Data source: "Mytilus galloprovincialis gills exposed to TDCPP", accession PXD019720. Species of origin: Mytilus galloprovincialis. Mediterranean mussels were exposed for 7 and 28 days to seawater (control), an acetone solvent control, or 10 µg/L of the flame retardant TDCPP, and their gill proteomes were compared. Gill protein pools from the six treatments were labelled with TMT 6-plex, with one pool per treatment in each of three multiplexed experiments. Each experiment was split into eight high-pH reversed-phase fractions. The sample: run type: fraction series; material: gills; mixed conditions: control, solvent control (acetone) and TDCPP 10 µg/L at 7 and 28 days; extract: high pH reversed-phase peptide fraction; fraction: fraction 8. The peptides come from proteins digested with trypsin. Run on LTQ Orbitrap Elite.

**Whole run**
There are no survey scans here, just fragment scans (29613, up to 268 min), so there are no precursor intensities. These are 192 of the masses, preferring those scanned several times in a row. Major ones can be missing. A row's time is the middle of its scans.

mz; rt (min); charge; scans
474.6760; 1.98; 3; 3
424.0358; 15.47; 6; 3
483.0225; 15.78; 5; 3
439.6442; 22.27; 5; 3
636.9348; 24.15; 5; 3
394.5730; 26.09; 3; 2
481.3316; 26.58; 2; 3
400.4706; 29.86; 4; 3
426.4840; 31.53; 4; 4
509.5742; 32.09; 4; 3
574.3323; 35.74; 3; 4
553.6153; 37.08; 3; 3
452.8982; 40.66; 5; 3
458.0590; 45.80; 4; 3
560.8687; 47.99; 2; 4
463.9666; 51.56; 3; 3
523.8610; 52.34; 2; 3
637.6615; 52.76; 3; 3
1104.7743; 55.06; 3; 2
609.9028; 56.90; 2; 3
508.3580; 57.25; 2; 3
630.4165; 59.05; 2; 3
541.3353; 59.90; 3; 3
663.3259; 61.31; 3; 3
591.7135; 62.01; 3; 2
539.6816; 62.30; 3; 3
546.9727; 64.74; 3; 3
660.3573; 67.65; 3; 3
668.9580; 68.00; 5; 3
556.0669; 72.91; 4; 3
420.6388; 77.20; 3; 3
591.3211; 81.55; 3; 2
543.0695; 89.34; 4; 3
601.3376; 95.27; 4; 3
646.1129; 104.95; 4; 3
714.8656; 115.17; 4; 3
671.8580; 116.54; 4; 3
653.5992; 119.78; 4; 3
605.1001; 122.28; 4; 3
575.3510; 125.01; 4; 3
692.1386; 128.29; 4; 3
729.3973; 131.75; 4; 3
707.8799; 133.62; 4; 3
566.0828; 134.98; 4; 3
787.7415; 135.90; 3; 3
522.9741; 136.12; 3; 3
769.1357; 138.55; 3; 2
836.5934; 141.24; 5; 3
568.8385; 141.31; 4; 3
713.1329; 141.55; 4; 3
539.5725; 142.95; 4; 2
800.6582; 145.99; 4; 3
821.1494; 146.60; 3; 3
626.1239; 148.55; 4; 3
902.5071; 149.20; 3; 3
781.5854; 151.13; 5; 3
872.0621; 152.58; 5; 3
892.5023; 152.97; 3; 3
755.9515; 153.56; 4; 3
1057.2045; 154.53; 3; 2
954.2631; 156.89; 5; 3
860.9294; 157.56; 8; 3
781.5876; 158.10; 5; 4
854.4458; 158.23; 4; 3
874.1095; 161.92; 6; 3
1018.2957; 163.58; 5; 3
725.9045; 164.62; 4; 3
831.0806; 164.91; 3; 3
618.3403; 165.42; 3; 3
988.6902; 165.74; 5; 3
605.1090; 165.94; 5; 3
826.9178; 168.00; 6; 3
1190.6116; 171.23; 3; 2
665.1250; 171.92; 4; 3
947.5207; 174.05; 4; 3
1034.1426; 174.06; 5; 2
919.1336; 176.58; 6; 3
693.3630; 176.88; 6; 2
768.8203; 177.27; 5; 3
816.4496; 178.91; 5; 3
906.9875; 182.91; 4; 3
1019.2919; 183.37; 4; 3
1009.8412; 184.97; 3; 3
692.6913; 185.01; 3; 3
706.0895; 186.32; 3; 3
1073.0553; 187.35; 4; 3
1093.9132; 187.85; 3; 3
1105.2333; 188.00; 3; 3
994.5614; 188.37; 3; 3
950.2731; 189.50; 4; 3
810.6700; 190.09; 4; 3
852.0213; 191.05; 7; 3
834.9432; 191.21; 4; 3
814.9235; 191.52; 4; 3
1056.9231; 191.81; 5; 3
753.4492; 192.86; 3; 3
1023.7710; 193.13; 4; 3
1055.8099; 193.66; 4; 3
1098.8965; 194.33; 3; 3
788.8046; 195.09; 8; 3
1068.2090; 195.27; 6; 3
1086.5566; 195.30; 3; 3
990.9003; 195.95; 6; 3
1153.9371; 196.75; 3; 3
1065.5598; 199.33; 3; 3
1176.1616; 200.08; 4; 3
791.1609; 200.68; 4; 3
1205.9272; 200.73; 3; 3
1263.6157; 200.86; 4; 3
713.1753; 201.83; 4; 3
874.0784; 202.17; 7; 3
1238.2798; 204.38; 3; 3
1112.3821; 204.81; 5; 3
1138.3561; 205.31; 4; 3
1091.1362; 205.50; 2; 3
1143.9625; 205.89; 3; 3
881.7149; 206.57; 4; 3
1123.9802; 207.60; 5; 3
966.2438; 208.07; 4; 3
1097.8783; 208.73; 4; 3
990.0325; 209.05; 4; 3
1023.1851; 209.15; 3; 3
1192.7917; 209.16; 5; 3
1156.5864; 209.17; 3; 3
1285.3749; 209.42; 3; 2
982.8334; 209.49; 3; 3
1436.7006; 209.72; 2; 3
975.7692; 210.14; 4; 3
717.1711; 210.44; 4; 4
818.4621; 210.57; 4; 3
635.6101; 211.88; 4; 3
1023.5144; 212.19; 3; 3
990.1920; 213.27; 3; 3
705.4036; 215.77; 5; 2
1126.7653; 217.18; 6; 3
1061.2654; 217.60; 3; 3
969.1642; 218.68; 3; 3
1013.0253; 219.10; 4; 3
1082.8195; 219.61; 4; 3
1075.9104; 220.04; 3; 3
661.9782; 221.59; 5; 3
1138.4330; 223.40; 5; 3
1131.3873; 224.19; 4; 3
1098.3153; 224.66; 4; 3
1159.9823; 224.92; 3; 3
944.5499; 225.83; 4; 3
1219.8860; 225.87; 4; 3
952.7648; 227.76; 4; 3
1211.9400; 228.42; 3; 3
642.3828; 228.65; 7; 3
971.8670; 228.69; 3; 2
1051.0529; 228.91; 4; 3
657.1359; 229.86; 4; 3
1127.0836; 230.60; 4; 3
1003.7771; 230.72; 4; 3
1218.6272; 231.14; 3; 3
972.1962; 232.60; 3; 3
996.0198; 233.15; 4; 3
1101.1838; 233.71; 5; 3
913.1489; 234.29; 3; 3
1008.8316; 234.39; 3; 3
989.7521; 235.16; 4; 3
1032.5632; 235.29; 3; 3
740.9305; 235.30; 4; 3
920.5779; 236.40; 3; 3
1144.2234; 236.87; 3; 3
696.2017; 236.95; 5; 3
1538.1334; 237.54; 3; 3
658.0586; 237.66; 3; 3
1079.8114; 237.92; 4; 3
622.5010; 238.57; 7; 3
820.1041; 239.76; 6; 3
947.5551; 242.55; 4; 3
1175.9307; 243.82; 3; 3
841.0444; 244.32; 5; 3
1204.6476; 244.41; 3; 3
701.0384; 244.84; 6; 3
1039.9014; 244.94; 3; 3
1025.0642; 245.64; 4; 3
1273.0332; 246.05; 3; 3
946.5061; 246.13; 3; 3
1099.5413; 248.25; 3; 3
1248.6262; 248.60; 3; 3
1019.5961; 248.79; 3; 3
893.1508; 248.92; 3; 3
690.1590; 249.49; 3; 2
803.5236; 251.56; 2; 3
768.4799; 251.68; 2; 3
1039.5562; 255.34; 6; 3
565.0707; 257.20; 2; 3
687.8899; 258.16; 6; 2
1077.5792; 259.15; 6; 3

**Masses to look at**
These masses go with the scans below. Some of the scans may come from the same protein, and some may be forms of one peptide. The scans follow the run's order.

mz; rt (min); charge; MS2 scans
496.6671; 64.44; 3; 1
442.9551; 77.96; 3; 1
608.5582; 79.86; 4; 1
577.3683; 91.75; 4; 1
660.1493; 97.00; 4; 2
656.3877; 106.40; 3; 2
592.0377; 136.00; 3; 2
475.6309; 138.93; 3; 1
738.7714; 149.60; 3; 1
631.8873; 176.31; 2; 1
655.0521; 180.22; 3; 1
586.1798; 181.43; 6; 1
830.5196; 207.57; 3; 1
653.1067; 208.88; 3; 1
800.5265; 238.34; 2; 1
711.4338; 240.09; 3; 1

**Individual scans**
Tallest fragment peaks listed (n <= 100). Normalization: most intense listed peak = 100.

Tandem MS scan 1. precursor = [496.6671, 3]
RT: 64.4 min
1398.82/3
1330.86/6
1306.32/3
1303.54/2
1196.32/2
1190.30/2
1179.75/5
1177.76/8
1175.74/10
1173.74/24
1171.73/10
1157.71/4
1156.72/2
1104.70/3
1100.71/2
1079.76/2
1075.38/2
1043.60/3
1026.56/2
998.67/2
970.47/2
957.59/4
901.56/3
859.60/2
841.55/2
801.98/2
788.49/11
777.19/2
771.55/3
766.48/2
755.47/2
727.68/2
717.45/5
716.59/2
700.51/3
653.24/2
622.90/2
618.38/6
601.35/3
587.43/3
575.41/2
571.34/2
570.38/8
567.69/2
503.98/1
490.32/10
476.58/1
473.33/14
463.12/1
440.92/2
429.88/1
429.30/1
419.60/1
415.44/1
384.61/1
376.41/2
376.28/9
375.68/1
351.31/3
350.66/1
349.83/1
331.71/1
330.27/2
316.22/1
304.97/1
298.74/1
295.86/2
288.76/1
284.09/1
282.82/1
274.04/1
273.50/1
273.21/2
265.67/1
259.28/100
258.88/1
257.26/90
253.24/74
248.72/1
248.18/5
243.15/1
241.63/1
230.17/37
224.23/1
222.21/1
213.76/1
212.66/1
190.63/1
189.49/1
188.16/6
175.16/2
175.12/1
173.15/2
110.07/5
Explained peaks: tag ion 230.17, y5 788.49, y2 490.32, y1 376.28, y3 618.38, y4 717.45, b1 587.43, y3-NH3 601.35, b3 771.55, y6 901.56, b2 700.51, b5 998.67
Peptide matches: {"[TMT6plex]-K[TMT6plex]LAVQNK[TMT6plex]": "90%"}
From: Uncharacterized protein (MGAL_10B088817, A0A8B6HEA1)

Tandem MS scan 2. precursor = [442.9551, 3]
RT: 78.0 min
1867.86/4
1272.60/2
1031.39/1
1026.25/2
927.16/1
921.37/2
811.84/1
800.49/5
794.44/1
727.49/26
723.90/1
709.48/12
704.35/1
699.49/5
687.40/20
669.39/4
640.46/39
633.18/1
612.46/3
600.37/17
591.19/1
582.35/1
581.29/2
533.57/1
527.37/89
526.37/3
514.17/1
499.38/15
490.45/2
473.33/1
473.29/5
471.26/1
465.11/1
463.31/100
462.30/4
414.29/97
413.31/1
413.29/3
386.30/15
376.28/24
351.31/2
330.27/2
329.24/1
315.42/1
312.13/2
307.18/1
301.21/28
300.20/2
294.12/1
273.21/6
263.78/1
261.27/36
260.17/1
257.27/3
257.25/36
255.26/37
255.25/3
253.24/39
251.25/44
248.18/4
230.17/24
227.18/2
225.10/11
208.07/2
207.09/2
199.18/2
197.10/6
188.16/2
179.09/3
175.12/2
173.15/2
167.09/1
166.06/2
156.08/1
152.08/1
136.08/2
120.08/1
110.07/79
Explained peaks: y2 463.31, b2 414.29, b3 527.37, imm H 110.07, b4 640.46, b1 301.21, b5 727.49, y1 376.28, tag ion 230.17, y4 687.40, y3 600.37, a3 499.38, a2 386.30, b5-H2O 709.48, int SH 225.10, a1 273.21, int SH-CO 197.10, a5 699.49, y5 800.49, y4-H2O 669.39, a4 612.46, int LI-CO 199.18, int SH-H2O 207.09, int LI 227.18, int SHS 312.13, int SHS-H2O 294.12, y3-H2O 582.35
Peptide matches: {"[TMT6plex]-ALILSHSK[TMT6plex]": "99%"}
From: Cytochrome b-c1 complex subunit 7 (MGAL_10B088253, A0A8B6FTK6)

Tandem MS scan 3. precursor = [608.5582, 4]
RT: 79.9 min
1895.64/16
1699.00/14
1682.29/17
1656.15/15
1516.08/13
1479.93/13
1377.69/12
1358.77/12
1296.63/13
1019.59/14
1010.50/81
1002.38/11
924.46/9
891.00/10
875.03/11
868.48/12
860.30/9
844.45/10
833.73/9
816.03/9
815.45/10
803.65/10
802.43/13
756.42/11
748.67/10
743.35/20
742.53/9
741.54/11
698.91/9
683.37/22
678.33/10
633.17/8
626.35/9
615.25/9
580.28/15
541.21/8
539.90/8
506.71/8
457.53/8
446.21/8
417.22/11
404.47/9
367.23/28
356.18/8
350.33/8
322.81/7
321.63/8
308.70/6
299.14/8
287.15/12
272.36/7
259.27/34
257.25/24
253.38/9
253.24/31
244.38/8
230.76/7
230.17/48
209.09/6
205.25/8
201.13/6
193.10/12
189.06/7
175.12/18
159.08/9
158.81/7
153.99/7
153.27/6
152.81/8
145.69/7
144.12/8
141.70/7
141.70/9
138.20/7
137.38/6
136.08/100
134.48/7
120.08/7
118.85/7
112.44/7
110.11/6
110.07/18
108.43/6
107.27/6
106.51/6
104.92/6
Explained peaks: imm Y 136.08, y8 1010.50, tag ion 230.17, b1 367.23, b5 683.37, y5 743.35, imm H 110.07, y1 175.12, y4 580.28, y3 417.22, b4 626.35, imm F 120.08
Peptide matches: {"[TMT6plex]-HTGTGYSANFRPAVYYNQR": "90%"}
From: Protein phosphatase 1 regulatory subunit 32 (MGAL_10B083336, A0A8B6DUH0)

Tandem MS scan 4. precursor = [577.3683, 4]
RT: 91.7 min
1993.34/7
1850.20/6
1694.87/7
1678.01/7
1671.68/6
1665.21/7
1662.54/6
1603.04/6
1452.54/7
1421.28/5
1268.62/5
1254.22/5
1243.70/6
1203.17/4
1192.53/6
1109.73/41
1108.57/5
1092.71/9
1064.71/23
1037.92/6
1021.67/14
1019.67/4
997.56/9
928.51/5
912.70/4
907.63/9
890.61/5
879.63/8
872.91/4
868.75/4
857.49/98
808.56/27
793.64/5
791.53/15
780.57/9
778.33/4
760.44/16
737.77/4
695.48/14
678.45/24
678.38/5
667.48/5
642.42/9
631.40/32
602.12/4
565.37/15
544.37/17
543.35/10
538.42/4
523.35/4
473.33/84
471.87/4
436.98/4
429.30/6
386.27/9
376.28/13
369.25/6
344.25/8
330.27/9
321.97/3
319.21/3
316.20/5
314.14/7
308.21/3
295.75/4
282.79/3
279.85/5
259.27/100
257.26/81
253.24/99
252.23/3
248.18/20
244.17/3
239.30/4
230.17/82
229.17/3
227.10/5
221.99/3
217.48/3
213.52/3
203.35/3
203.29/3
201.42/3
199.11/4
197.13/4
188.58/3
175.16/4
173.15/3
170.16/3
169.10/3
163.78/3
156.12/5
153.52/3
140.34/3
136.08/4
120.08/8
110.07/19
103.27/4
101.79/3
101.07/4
Explained peaks: y6 857.49, y2 473.33, tag ion 230.17, y4 631.40, b5 808.56, b4-NH3 678.45, a8 1064.71, y3 544.37, y5 760.44, b3-NH3 565.37, b5-NH3 791.53, b4 695.48, b7 1021.67, y1 376.28, int NAK[TMT6plex] 543.35, b8 1092.71, a5 780.57, int VNAK[TMT6plex] 642.42, b1 386.27, b6 907.63, a6 879.63, int PES 314.14, y4^2+ 316.20, a4 667.48, b6-NH3 890.61
Peptide matches: {"[TMT6plex]-RPVLLVNAK[TMT6plex]PESAPK[TMT6plex]": "99%"}
From: EDR1/CTR1/ARMC3-like peptidase-like domain-containing protein (MGAL_10B053277, A0A8B6FWK6)

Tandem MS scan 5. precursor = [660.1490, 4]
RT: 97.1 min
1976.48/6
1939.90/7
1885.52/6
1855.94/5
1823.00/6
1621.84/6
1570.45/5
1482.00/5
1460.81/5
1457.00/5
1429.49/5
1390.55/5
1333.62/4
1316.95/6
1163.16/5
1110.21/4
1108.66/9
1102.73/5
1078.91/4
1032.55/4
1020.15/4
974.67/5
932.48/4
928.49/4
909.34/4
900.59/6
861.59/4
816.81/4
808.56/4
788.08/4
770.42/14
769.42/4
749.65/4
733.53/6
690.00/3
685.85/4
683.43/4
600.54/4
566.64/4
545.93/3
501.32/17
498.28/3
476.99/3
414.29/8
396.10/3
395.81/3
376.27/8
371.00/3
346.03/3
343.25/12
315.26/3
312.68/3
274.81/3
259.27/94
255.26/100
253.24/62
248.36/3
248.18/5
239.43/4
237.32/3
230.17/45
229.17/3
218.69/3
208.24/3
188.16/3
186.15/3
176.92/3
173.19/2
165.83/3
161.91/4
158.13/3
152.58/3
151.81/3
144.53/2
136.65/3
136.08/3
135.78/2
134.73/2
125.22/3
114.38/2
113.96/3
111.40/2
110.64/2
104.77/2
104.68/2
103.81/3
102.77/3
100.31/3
Explained peaks: tag ion 230.17, b3 501.32, b6 770.42, b1 343.25, y1 376.27, b2 414.29, y2 733.53, y4 974.67, y5 1102.73, y3 861.59, b8 928.49, imm Y 136.08, a1 315.26
Peptide matches: {"[TMT6plex]-LASPGDASSK[TMT6plex]YQIQK[TMT6plex]K[TMT6plex]": "90%"}
From: non-specific serine/threonine protein kinase (MGAL_10B094102, A0A8B6HFZ0)

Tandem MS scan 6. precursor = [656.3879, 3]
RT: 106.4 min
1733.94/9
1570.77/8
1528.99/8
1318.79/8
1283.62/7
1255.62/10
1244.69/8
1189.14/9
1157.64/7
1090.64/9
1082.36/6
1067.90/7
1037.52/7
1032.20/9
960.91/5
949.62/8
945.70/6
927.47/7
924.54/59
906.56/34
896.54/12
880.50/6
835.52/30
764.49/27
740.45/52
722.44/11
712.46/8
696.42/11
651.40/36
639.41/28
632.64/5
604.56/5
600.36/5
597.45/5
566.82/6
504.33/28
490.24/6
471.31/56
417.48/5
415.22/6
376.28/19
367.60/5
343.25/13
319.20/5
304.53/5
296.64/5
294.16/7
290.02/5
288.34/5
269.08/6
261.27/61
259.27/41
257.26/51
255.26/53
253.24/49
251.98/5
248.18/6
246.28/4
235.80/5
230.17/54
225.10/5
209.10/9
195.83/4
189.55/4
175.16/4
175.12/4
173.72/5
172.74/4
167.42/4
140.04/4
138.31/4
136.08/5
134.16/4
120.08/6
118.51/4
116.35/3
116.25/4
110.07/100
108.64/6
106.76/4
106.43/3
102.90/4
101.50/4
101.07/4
Explained peaks: imm H 110.07, b7 924.54, b2 471.31, tag ion 230.17, b5 740.45, y3 651.40, y6 906.56, y5 835.52, b4 639.41, y2 504.33, y4 764.49, y1 376.28, b1 343.25, a7 896.54, b5-H2O 722.44, int HA 209.10, a5 712.46, b9^2+ 566.82, imm F 120.08, int SH 225.10, imm Q 101.07
Peptide matches: {"[TMT6plex]-IQPATPSHAALFQK[TMT6plex]": "99%"}
From: GH18 domain-containing protein (MGAL_10B070135, A0A8B6HD15)

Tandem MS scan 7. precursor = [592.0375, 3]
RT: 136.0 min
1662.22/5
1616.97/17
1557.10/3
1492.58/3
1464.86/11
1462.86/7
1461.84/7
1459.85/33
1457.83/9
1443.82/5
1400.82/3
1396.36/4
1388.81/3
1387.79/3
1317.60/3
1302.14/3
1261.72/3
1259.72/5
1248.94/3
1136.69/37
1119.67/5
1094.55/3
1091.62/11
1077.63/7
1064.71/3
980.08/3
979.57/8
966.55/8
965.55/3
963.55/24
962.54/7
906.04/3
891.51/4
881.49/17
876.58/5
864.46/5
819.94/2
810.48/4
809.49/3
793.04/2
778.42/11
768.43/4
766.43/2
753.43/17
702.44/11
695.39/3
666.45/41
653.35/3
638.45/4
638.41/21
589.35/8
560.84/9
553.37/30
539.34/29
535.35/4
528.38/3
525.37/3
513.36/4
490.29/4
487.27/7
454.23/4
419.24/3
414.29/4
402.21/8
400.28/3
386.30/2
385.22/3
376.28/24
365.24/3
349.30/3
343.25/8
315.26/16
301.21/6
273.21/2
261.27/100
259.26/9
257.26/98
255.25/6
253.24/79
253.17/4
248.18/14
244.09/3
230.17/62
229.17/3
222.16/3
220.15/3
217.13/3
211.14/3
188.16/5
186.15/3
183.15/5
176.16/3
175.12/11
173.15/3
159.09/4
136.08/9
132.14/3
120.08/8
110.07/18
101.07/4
Explained peaks: tag ion 230.17, b4-NH3 666.45, b8 1136.69, b3-NH3 553.37, y2 539.34, y1 376.28, y3 638.41, y4 753.43, y5 881.49, y7 1091.62, imm Y 136.08, b1 301.21, b6-NH3 876.58, y5-NH3 864.46, b8-NH3 1119.67, b2 414.29, int PLQD 454.23, imm Q 101.07, a2 386.30, a1 273.21
Peptide matches: {"[TMT6plex]-ALRLPLQDVYK[TMT6plex]": "99%"}
From: Elongation factor 1-alpha (EF1-alpha, Q6BD10)

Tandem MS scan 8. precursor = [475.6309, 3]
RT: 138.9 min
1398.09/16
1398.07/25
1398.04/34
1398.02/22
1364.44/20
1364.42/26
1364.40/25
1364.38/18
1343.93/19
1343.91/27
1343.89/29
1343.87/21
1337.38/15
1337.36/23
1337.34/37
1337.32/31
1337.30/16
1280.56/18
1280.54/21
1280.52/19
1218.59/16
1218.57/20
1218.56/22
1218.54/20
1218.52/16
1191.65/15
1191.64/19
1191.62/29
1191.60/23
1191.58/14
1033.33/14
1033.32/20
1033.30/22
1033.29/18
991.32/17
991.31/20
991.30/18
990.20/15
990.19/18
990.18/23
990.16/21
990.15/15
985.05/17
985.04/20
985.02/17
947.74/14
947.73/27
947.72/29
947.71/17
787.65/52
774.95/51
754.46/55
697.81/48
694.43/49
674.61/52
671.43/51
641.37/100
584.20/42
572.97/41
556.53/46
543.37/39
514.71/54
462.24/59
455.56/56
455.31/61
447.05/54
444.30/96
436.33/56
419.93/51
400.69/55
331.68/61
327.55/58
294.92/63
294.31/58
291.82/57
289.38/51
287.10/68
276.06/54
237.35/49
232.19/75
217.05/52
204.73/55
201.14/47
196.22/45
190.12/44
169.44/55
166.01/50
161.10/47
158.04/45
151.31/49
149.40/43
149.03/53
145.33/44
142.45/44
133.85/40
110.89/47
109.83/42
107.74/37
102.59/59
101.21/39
Explained peaks: y6 641.37, b2 444.30, y7 754.46, b4 671.43, b3 543.37
Peptide matches: {"[TMT6plex]-LTVQLPAAINR": "30%"}
From: Hemicentin (MGAL_10B080493, A0A8B6D6P0), if the peptide is right

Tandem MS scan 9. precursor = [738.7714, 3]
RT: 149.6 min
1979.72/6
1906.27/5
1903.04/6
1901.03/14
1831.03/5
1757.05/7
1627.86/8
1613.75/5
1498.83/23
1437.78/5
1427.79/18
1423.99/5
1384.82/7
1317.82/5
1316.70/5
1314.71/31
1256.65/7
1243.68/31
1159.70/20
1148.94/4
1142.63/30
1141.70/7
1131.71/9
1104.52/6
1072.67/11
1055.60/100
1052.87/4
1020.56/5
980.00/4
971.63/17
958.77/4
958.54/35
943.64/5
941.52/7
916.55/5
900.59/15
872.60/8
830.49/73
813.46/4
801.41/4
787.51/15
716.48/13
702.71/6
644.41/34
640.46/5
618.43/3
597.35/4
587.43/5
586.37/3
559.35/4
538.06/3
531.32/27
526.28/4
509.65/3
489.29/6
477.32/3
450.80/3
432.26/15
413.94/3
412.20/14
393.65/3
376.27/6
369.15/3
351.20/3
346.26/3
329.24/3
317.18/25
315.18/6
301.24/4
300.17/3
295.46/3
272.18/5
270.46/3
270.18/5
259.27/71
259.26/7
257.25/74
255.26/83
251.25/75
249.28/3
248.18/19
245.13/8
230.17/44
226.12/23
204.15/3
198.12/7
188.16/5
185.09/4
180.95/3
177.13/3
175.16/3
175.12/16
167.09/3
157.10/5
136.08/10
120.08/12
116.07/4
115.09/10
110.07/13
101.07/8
Explained peaks: y9 1055.60, y7 830.49, tag ion 230.17, y8 958.54, y6 644.41, y12 1314.71, y11 1243.68, y10 1142.63, y5 531.32, int PQ 226.12, y14 1498.83, b7 1159.70, y13 1427.79, b5 971.63, y1 175.12, b4 900.59, y4 432.26, b3 787.51, int PQW 412.20, b2 716.48, b6 1072.67, a7 1131.71, a4 872.60, y15 1627.86, imm Q 101.07, y2-NH3 245.13, b7-H2O 1141.70, y8-NH3 941.52, int PQ-CO 198.12, b9 1384.82, int LVG 270.18, int WL-CO 272.18, b1 587.43, int VG 157.10, a5 943.64, int SP 185.09, y7-NH3 813.46, b4^2+ 450.80, int WL 300.17
Peptide matches: {"[TMT6plex]-K[TMT6plex]EALATSPQWLVGLSR": "99%"}
From: Cytochrome b-c1 complex subunit 7 (MGAL_10B088253, A0A8B6FTK6)

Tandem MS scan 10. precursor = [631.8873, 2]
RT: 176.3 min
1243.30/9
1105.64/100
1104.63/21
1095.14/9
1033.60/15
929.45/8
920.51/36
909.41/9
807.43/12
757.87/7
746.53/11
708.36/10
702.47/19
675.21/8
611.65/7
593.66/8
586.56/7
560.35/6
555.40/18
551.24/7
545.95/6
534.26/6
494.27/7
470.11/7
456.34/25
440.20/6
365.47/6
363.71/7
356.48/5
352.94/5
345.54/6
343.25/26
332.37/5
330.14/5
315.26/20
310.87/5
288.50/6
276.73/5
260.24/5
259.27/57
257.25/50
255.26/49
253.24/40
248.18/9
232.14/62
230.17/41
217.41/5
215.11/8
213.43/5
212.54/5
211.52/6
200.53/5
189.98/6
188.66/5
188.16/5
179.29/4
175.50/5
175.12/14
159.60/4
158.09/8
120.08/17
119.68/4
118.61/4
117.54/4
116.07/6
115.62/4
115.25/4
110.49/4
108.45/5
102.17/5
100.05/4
Explained peaks: y2 232.14, tag ion 230.17, y8 920.51, b1 343.25, b2 456.34, a1 315.26, b4 702.47, b3 555.40, imm F 120.08, y1 175.12, y7 807.43, y6 708.36, y1-NH3 158.09, y2-NH3 215.11, y3-NH3 330.14
Peptide matches: {"[TMT6plex]-LIVFLTDGR": "98%"}
From: Uncharacterized protein (MGAL_10B088817, A0A8B6HEA1)

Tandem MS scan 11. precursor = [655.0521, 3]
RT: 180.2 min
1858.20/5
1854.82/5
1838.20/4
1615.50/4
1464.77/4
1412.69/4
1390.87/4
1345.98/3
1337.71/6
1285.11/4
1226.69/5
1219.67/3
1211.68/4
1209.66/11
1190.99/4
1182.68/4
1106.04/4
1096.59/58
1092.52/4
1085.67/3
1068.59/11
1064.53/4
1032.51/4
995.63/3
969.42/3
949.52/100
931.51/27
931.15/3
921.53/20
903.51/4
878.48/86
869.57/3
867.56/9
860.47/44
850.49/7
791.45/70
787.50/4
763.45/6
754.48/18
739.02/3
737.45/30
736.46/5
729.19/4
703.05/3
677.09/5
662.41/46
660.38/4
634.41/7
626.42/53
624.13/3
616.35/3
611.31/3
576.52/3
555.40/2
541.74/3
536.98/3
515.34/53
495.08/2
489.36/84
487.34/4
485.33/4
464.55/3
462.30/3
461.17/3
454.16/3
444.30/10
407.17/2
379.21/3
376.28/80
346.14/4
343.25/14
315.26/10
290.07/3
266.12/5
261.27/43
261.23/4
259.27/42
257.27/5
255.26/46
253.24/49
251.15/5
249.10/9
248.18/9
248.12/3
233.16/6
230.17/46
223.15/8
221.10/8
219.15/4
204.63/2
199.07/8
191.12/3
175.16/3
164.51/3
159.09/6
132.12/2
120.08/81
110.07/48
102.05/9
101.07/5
Explained peaks: b7 949.52, b6 878.48, y2 489.36, imm F 120.08, y1 376.28, b5 791.45, b8 1096.59, y3 626.42, b3 515.34, imm H 110.07, b4 662.41, tag ion 230.17, b6-H2O 860.47, y4-NH3 737.45, b7-H2O 931.51, a7 921.53, y4 754.48, b1 343.25, b9 1209.66, a8 1068.59, b2 444.30, a1 315.26, y5 867.56, imm E 102.05, int HI-CO 223.15, a6 850.49, a4 634.41, a5 763.45, int HI 251.15, y4-H2O 736.46, imm Q 101.07, int QH 266.12, a3 487.34, int LQH 379.21, y7 1085.67
Peptide matches: {"[TMT6plex]-ITAFESAFLQHIK[TMT6plex]": "99%"}
From: ATP synthase subunit alpha (MGAL_10B056553, A0A8B6CRC1)

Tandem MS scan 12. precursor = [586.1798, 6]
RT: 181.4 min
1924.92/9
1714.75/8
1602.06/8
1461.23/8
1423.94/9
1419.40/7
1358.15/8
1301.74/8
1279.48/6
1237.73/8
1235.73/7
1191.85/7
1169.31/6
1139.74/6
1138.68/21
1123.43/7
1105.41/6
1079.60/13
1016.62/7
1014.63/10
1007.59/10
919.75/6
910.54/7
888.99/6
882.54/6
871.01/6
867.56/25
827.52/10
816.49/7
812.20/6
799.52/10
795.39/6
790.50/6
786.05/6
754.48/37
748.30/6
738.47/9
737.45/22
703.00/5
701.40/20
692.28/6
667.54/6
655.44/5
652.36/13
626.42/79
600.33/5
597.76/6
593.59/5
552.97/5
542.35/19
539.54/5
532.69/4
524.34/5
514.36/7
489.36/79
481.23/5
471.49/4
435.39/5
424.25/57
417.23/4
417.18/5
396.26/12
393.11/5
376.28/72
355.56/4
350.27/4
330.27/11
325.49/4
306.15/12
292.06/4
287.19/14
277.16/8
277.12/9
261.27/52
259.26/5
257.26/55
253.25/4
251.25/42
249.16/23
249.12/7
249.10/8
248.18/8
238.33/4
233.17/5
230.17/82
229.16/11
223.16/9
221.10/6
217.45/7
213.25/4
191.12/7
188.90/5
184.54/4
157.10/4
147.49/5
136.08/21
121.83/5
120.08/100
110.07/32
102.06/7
Against scan 11, the neutral mass is about 1548.90 Da heavier. Shared peaks include that scan's y1, y2, y3, y4 and y5.
Explained peaks: imm F 120.08, tag ion 230.17, y3 626.42, y2 489.36, y1 376.28, b2 424.25, y4 754.48, imm H 110.07, y5 867.56, y4-NH3 737.45, int DK[TMT6plex]LD 701.40, int PSK[TMT6plex] 542.35, b1 287.19, b4 652.36, a2 396.26, int SAF 306.15, y6 1014.63, int PSK[TMT6plex]ITA 827.52, int FE 277.12, y9 1301.74, b7 1237.73, int FE-CO 249.12, imm E 102.06, int PSK[TMT6plex]I 655.44, int PSK[TMT6plex]-H2O 524.34
Peptide matches: {"[TMT6plex]-GHLDK[TMT6plex]LDPSK[TMT6plex]ITAFESAFLQHIK[TMT6plex]": "99%"}
From: ATP synthase subunit alpha (MGAL_10B056553, A0A8B6CRC1)

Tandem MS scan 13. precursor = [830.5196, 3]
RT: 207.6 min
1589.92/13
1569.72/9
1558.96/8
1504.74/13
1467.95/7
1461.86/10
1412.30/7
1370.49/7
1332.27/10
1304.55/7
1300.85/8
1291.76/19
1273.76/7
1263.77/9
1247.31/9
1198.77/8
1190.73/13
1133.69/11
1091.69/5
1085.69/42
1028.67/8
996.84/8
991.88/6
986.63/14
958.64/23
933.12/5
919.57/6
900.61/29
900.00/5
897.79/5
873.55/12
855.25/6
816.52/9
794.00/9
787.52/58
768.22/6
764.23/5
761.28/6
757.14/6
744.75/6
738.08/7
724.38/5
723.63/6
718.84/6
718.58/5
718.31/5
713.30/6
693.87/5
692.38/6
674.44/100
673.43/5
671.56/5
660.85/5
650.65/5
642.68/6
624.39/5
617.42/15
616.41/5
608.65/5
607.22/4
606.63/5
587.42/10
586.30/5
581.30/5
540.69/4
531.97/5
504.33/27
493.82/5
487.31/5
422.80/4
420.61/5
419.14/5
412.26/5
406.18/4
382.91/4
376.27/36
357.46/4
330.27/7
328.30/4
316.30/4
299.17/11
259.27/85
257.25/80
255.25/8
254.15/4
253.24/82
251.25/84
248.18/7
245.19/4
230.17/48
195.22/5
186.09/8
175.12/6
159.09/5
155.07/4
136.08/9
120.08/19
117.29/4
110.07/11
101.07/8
Explained peaks: y4 674.44, y5 787.52, tag ion 230.17, y8 1085.69, y1 376.27, y6 900.61, y2 504.33, a5 958.64, imm F 120.08, b8 1291.76, y3 617.42, b5 986.63, b7 1190.73, b11 1589.92, b4 873.55, b6 1133.69, int QGI 299.17, b10 1461.86, b1 587.42, b3 816.52, y7 1028.67, imm Q 101.07, y9 1198.77, b8-H2O 1273.76, int IGQL 412.26, b5^2+ 493.82, y2-NH3 487.31
Peptide matches: {"[TMT6plex]-K[TMT6plex]TQGIFGTIGQLLGLQK[TMT6plex]": "99%"}
From: Cytochrome b-c1 complex subunit 7 (MGAL_10B088253, A0A8B6FTK6)

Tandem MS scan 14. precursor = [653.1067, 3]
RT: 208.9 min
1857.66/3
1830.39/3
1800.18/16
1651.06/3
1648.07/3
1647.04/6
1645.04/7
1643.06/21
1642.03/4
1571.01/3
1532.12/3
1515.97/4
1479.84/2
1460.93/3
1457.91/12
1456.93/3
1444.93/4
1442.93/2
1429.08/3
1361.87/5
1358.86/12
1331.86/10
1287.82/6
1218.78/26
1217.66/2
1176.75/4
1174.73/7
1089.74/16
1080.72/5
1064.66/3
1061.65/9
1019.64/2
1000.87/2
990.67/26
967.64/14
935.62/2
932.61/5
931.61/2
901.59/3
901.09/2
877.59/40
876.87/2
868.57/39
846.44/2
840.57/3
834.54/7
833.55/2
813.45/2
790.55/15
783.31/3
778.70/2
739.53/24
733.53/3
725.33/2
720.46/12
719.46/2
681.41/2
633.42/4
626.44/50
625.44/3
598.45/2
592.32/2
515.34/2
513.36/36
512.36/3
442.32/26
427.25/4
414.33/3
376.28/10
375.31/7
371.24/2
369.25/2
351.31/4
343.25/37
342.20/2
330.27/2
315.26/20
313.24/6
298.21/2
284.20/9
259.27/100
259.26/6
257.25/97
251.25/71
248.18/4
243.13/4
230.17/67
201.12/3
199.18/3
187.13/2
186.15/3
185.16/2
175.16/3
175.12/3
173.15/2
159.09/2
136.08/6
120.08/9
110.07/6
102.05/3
Explained peaks: tag ion 230.17, b4 626.44, y4 877.59, b6 868.57, b1 343.25, b3 513.36, y7 1218.78, b2 442.32, y5 990.67, b5 739.53, a1 315.26, y6 1089.74, y3 790.55, b7 967.64, y8 1331.86, y1 376.28, int VAL 284.20, b8 1080.72, y10 1515.97, int ALIE 427.25, y2 733.53, imm E 102.05, a6 840.57, a2 414.33, int ALI 298.21, a4 598.45, int IEV 342.20
Peptide matches: {"[TMT6plex]-LVALIEVLSGK[TMT6plex]K[TMT6plex]": "99%"}
From: Calponin-homology (CH) domain-containing protein (MGAL_10B092334A, A0A8B6CFZ5)

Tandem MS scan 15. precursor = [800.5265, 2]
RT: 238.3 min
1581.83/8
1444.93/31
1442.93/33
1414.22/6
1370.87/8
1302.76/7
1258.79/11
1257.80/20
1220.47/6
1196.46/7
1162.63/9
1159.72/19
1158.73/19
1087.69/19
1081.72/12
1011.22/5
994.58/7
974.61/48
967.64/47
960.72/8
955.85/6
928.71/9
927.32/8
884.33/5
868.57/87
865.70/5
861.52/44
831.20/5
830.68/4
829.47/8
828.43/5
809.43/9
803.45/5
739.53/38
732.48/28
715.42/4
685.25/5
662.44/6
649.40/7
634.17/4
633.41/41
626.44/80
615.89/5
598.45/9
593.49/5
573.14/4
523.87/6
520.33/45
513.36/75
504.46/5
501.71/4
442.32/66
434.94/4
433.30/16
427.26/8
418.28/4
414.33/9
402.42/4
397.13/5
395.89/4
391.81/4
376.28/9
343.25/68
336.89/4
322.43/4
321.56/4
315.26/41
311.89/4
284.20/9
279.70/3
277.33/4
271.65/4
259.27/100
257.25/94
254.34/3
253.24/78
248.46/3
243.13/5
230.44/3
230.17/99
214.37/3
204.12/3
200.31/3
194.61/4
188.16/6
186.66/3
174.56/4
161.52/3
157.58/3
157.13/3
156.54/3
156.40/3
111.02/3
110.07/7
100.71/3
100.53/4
Relative to scan 14, the neutral mass is about 357.26 Da lighter. Shared peaks include that scan's b1, b2, b3, b4, b5, b6, b7 and y1. Moved by the same mass: scan 14's y3 to 433.30 (y2 here), y4 to 520.33 (y3 here), y5 to 633.41 (y4 here), y6 to 732.48 (y5 here), y7 to 861.52 (y6 here).
Explained peaks: tag ion 230.17, b6 868.57, b4 626.44, b3 513.36, b1 343.25, b2 442.32, y7 974.61, b7 967.64, y3 520.33, y6 861.52, a1 315.26, y4 633.41, b5 739.53, y5 732.48, y10 1257.80, y9 1158.73, y8 1087.69, y2 433.30, a4 598.45, a2 414.33, int VAL 284.20, y1 376.28, int ALIE 427.26, int IE 243.13
Peptide matches: {"[TMT6plex]-LVALIEVLSGK[TMT6plex]": "99%"}
From: Calponin-homology (CH) domain-containing protein (MGAL_10B092334A, A0A8B6CFZ5)

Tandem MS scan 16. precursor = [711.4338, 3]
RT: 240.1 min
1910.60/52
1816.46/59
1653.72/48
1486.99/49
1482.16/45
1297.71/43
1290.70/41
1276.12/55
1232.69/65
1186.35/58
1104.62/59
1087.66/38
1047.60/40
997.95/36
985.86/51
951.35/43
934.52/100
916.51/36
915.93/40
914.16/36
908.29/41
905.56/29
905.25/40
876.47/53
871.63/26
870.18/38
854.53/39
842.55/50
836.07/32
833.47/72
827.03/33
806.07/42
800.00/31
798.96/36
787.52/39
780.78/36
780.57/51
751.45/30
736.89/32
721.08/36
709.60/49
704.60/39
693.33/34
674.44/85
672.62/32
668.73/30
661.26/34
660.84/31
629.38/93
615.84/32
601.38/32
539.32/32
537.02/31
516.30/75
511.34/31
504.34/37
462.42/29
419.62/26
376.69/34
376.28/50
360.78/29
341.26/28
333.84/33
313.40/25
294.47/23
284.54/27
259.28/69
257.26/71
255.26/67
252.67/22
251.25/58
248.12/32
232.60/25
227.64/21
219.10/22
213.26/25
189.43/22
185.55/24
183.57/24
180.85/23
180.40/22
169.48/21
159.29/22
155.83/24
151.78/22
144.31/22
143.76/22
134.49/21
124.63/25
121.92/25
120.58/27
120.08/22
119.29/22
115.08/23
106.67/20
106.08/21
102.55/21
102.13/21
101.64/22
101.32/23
Relative to scan 13, this peptide measures about 357.26 Da lighter. The peaks in common include that scan's y1, y2, y4 and y5. Moved by the same mass: scan 13's b4 to 516.30 (b3 here), b5 to 629.38 (b4 here), b7 to 833.47 (b6 here), b8 to 934.52 (b7 here), b10 to 1104.62 (b9 here).
Explained peaks: b7 934.52, b4 629.38, y4 674.44, b3 516.30, b6 833.47, b10 1232.69, b9 1104.62, y1 376.28, b8 1047.60, y5 787.52, y2 504.34, b7-H2O 916.51, a4 601.38, y13-H2O^2+ 800.00, y2^2+ 252.67, imm F 120.08
Peptide matches: {"[TMT6plex]-TQGIFGTIGQLLGLQK[TMT6plex]": "99%"}
From: Cytochrome b-c1 complex subunit 7 (MGAL_10B088253, A0A8B6FTK6)

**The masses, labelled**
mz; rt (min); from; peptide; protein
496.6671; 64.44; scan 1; [TMT6plex]-K[TMT6plex]LAVQNK[TMT6plex]; Uncharacterized protein (A0A8B6HEA1)
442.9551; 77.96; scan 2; [TMT6plex]-ALILSHSK[TMT6plex]; Cytochrome b-c1 complex subunit 7 (A0A8B6FTK6)
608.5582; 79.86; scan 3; [TMT6plex]-HTGTGYSANFRPAVYYNQR; Protein phosphatase 1 regulatory subunit 32 (A0A8B6DUH0)
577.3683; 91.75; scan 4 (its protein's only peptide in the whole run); [TMT6plex]-RPVLLVNAK[TMT6plex]PESAPK[TMT6plex]; EDR1/CTR1/ARMC3-like peptidase-like domain-containing protein (A0A8B6FWK6) (rests on one peptide)
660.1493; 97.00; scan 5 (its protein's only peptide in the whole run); [TMT6plex]-LASPGDASSK[TMT6plex]YQIQK[TMT6plex]K[TMT6plex]; non-specific serine/threonine protein kinase (A0A8B6HFZ0) (rests on one peptide)
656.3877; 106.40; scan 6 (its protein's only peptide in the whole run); [TMT6plex]-IQPATPSHAALFQK[TMT6plex]; GH18 domain-containing protein (A0A8B6HD15) (rests on one peptide)
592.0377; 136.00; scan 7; [TMT6plex]-ALRLPLQDVYK[TMT6plex]; EF1-alpha
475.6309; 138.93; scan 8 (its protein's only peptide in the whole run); [TMT6plex]-LTVQLPAAINR (only a guess); Hemicentin (A0A8B6D6P0), if the peptide is right (rests on one peptide)
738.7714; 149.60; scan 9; [TMT6plex]-K[TMT6plex]EALATSPQWLVGLSR; Cytochrome b-c1 complex subunit 7 (A0A8B6FTK6)
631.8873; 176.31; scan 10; [TMT6plex]-LIVFLTDGR; Uncharacterized protein (A0A8B6HEA1)
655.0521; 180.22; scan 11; [TMT6plex]-ITAFESAFLQHIK[TMT6plex]; ATP synthase subunit alpha (A0A8B6CRC1)
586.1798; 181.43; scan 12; [TMT6plex]-GHLDK[TMT6plex]LDPSK[TMT6plex]ITAFESAFLQHIK[TMT6plex]; ATP synthase subunit alpha (A0A8B6CRC1)
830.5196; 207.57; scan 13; [TMT6plex]-K[TMT6plex]TQGIFGTIGQLLGLQK[TMT6plex]; Cytochrome b-c1 complex subunit 7 (A0A8B6FTK6)
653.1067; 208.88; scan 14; [TMT6plex]-LVALIEVLSGK[TMT6plex]K[TMT6plex]; Calponin-homology (CH) domain-containing protein (A0A8B6CFZ5)
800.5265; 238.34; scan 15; [TMT6plex]-LVALIEVLSGK[TMT6plex]; Calponin-homology (CH) domain-containing protein (A0A8B6CFZ5)
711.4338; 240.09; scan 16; [TMT6plex]-TQGIFGTIGQLLGLQK[TMT6plex]; Cytochrome b-c1 complex subunit 7 (A0A8B6FTK6)

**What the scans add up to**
- Scans 1 and 10: 2 peptides of Uncharacterized protein (MGAL_10B088817, A0A8B6HEA1). These scans cover residues 596-604 and 642-648 of its 1110 residues.
- Scans 2, 9, 13 and 16: 4 peptides of Cytochrome b-c1 complex subunit 7 (MGAL_10B088253, A0A8B6FTK6). These scans cover residues 50-65, 112-119 and 162-178 of its 182 residues.
- Scans 11 and 12: 2 peptides of ATP synthase subunit alpha (MGAL_10B056553, A0A8B6CRC1). These scans cover residues 492-514 of its 551 residues.
- Scans 14 and 15: 2 peptides of Calponin-homology (CH) domain-containing protein (MGAL_10B092334A, A0A8B6CFZ5). These scans cover residues 66-77 of its 452 residues.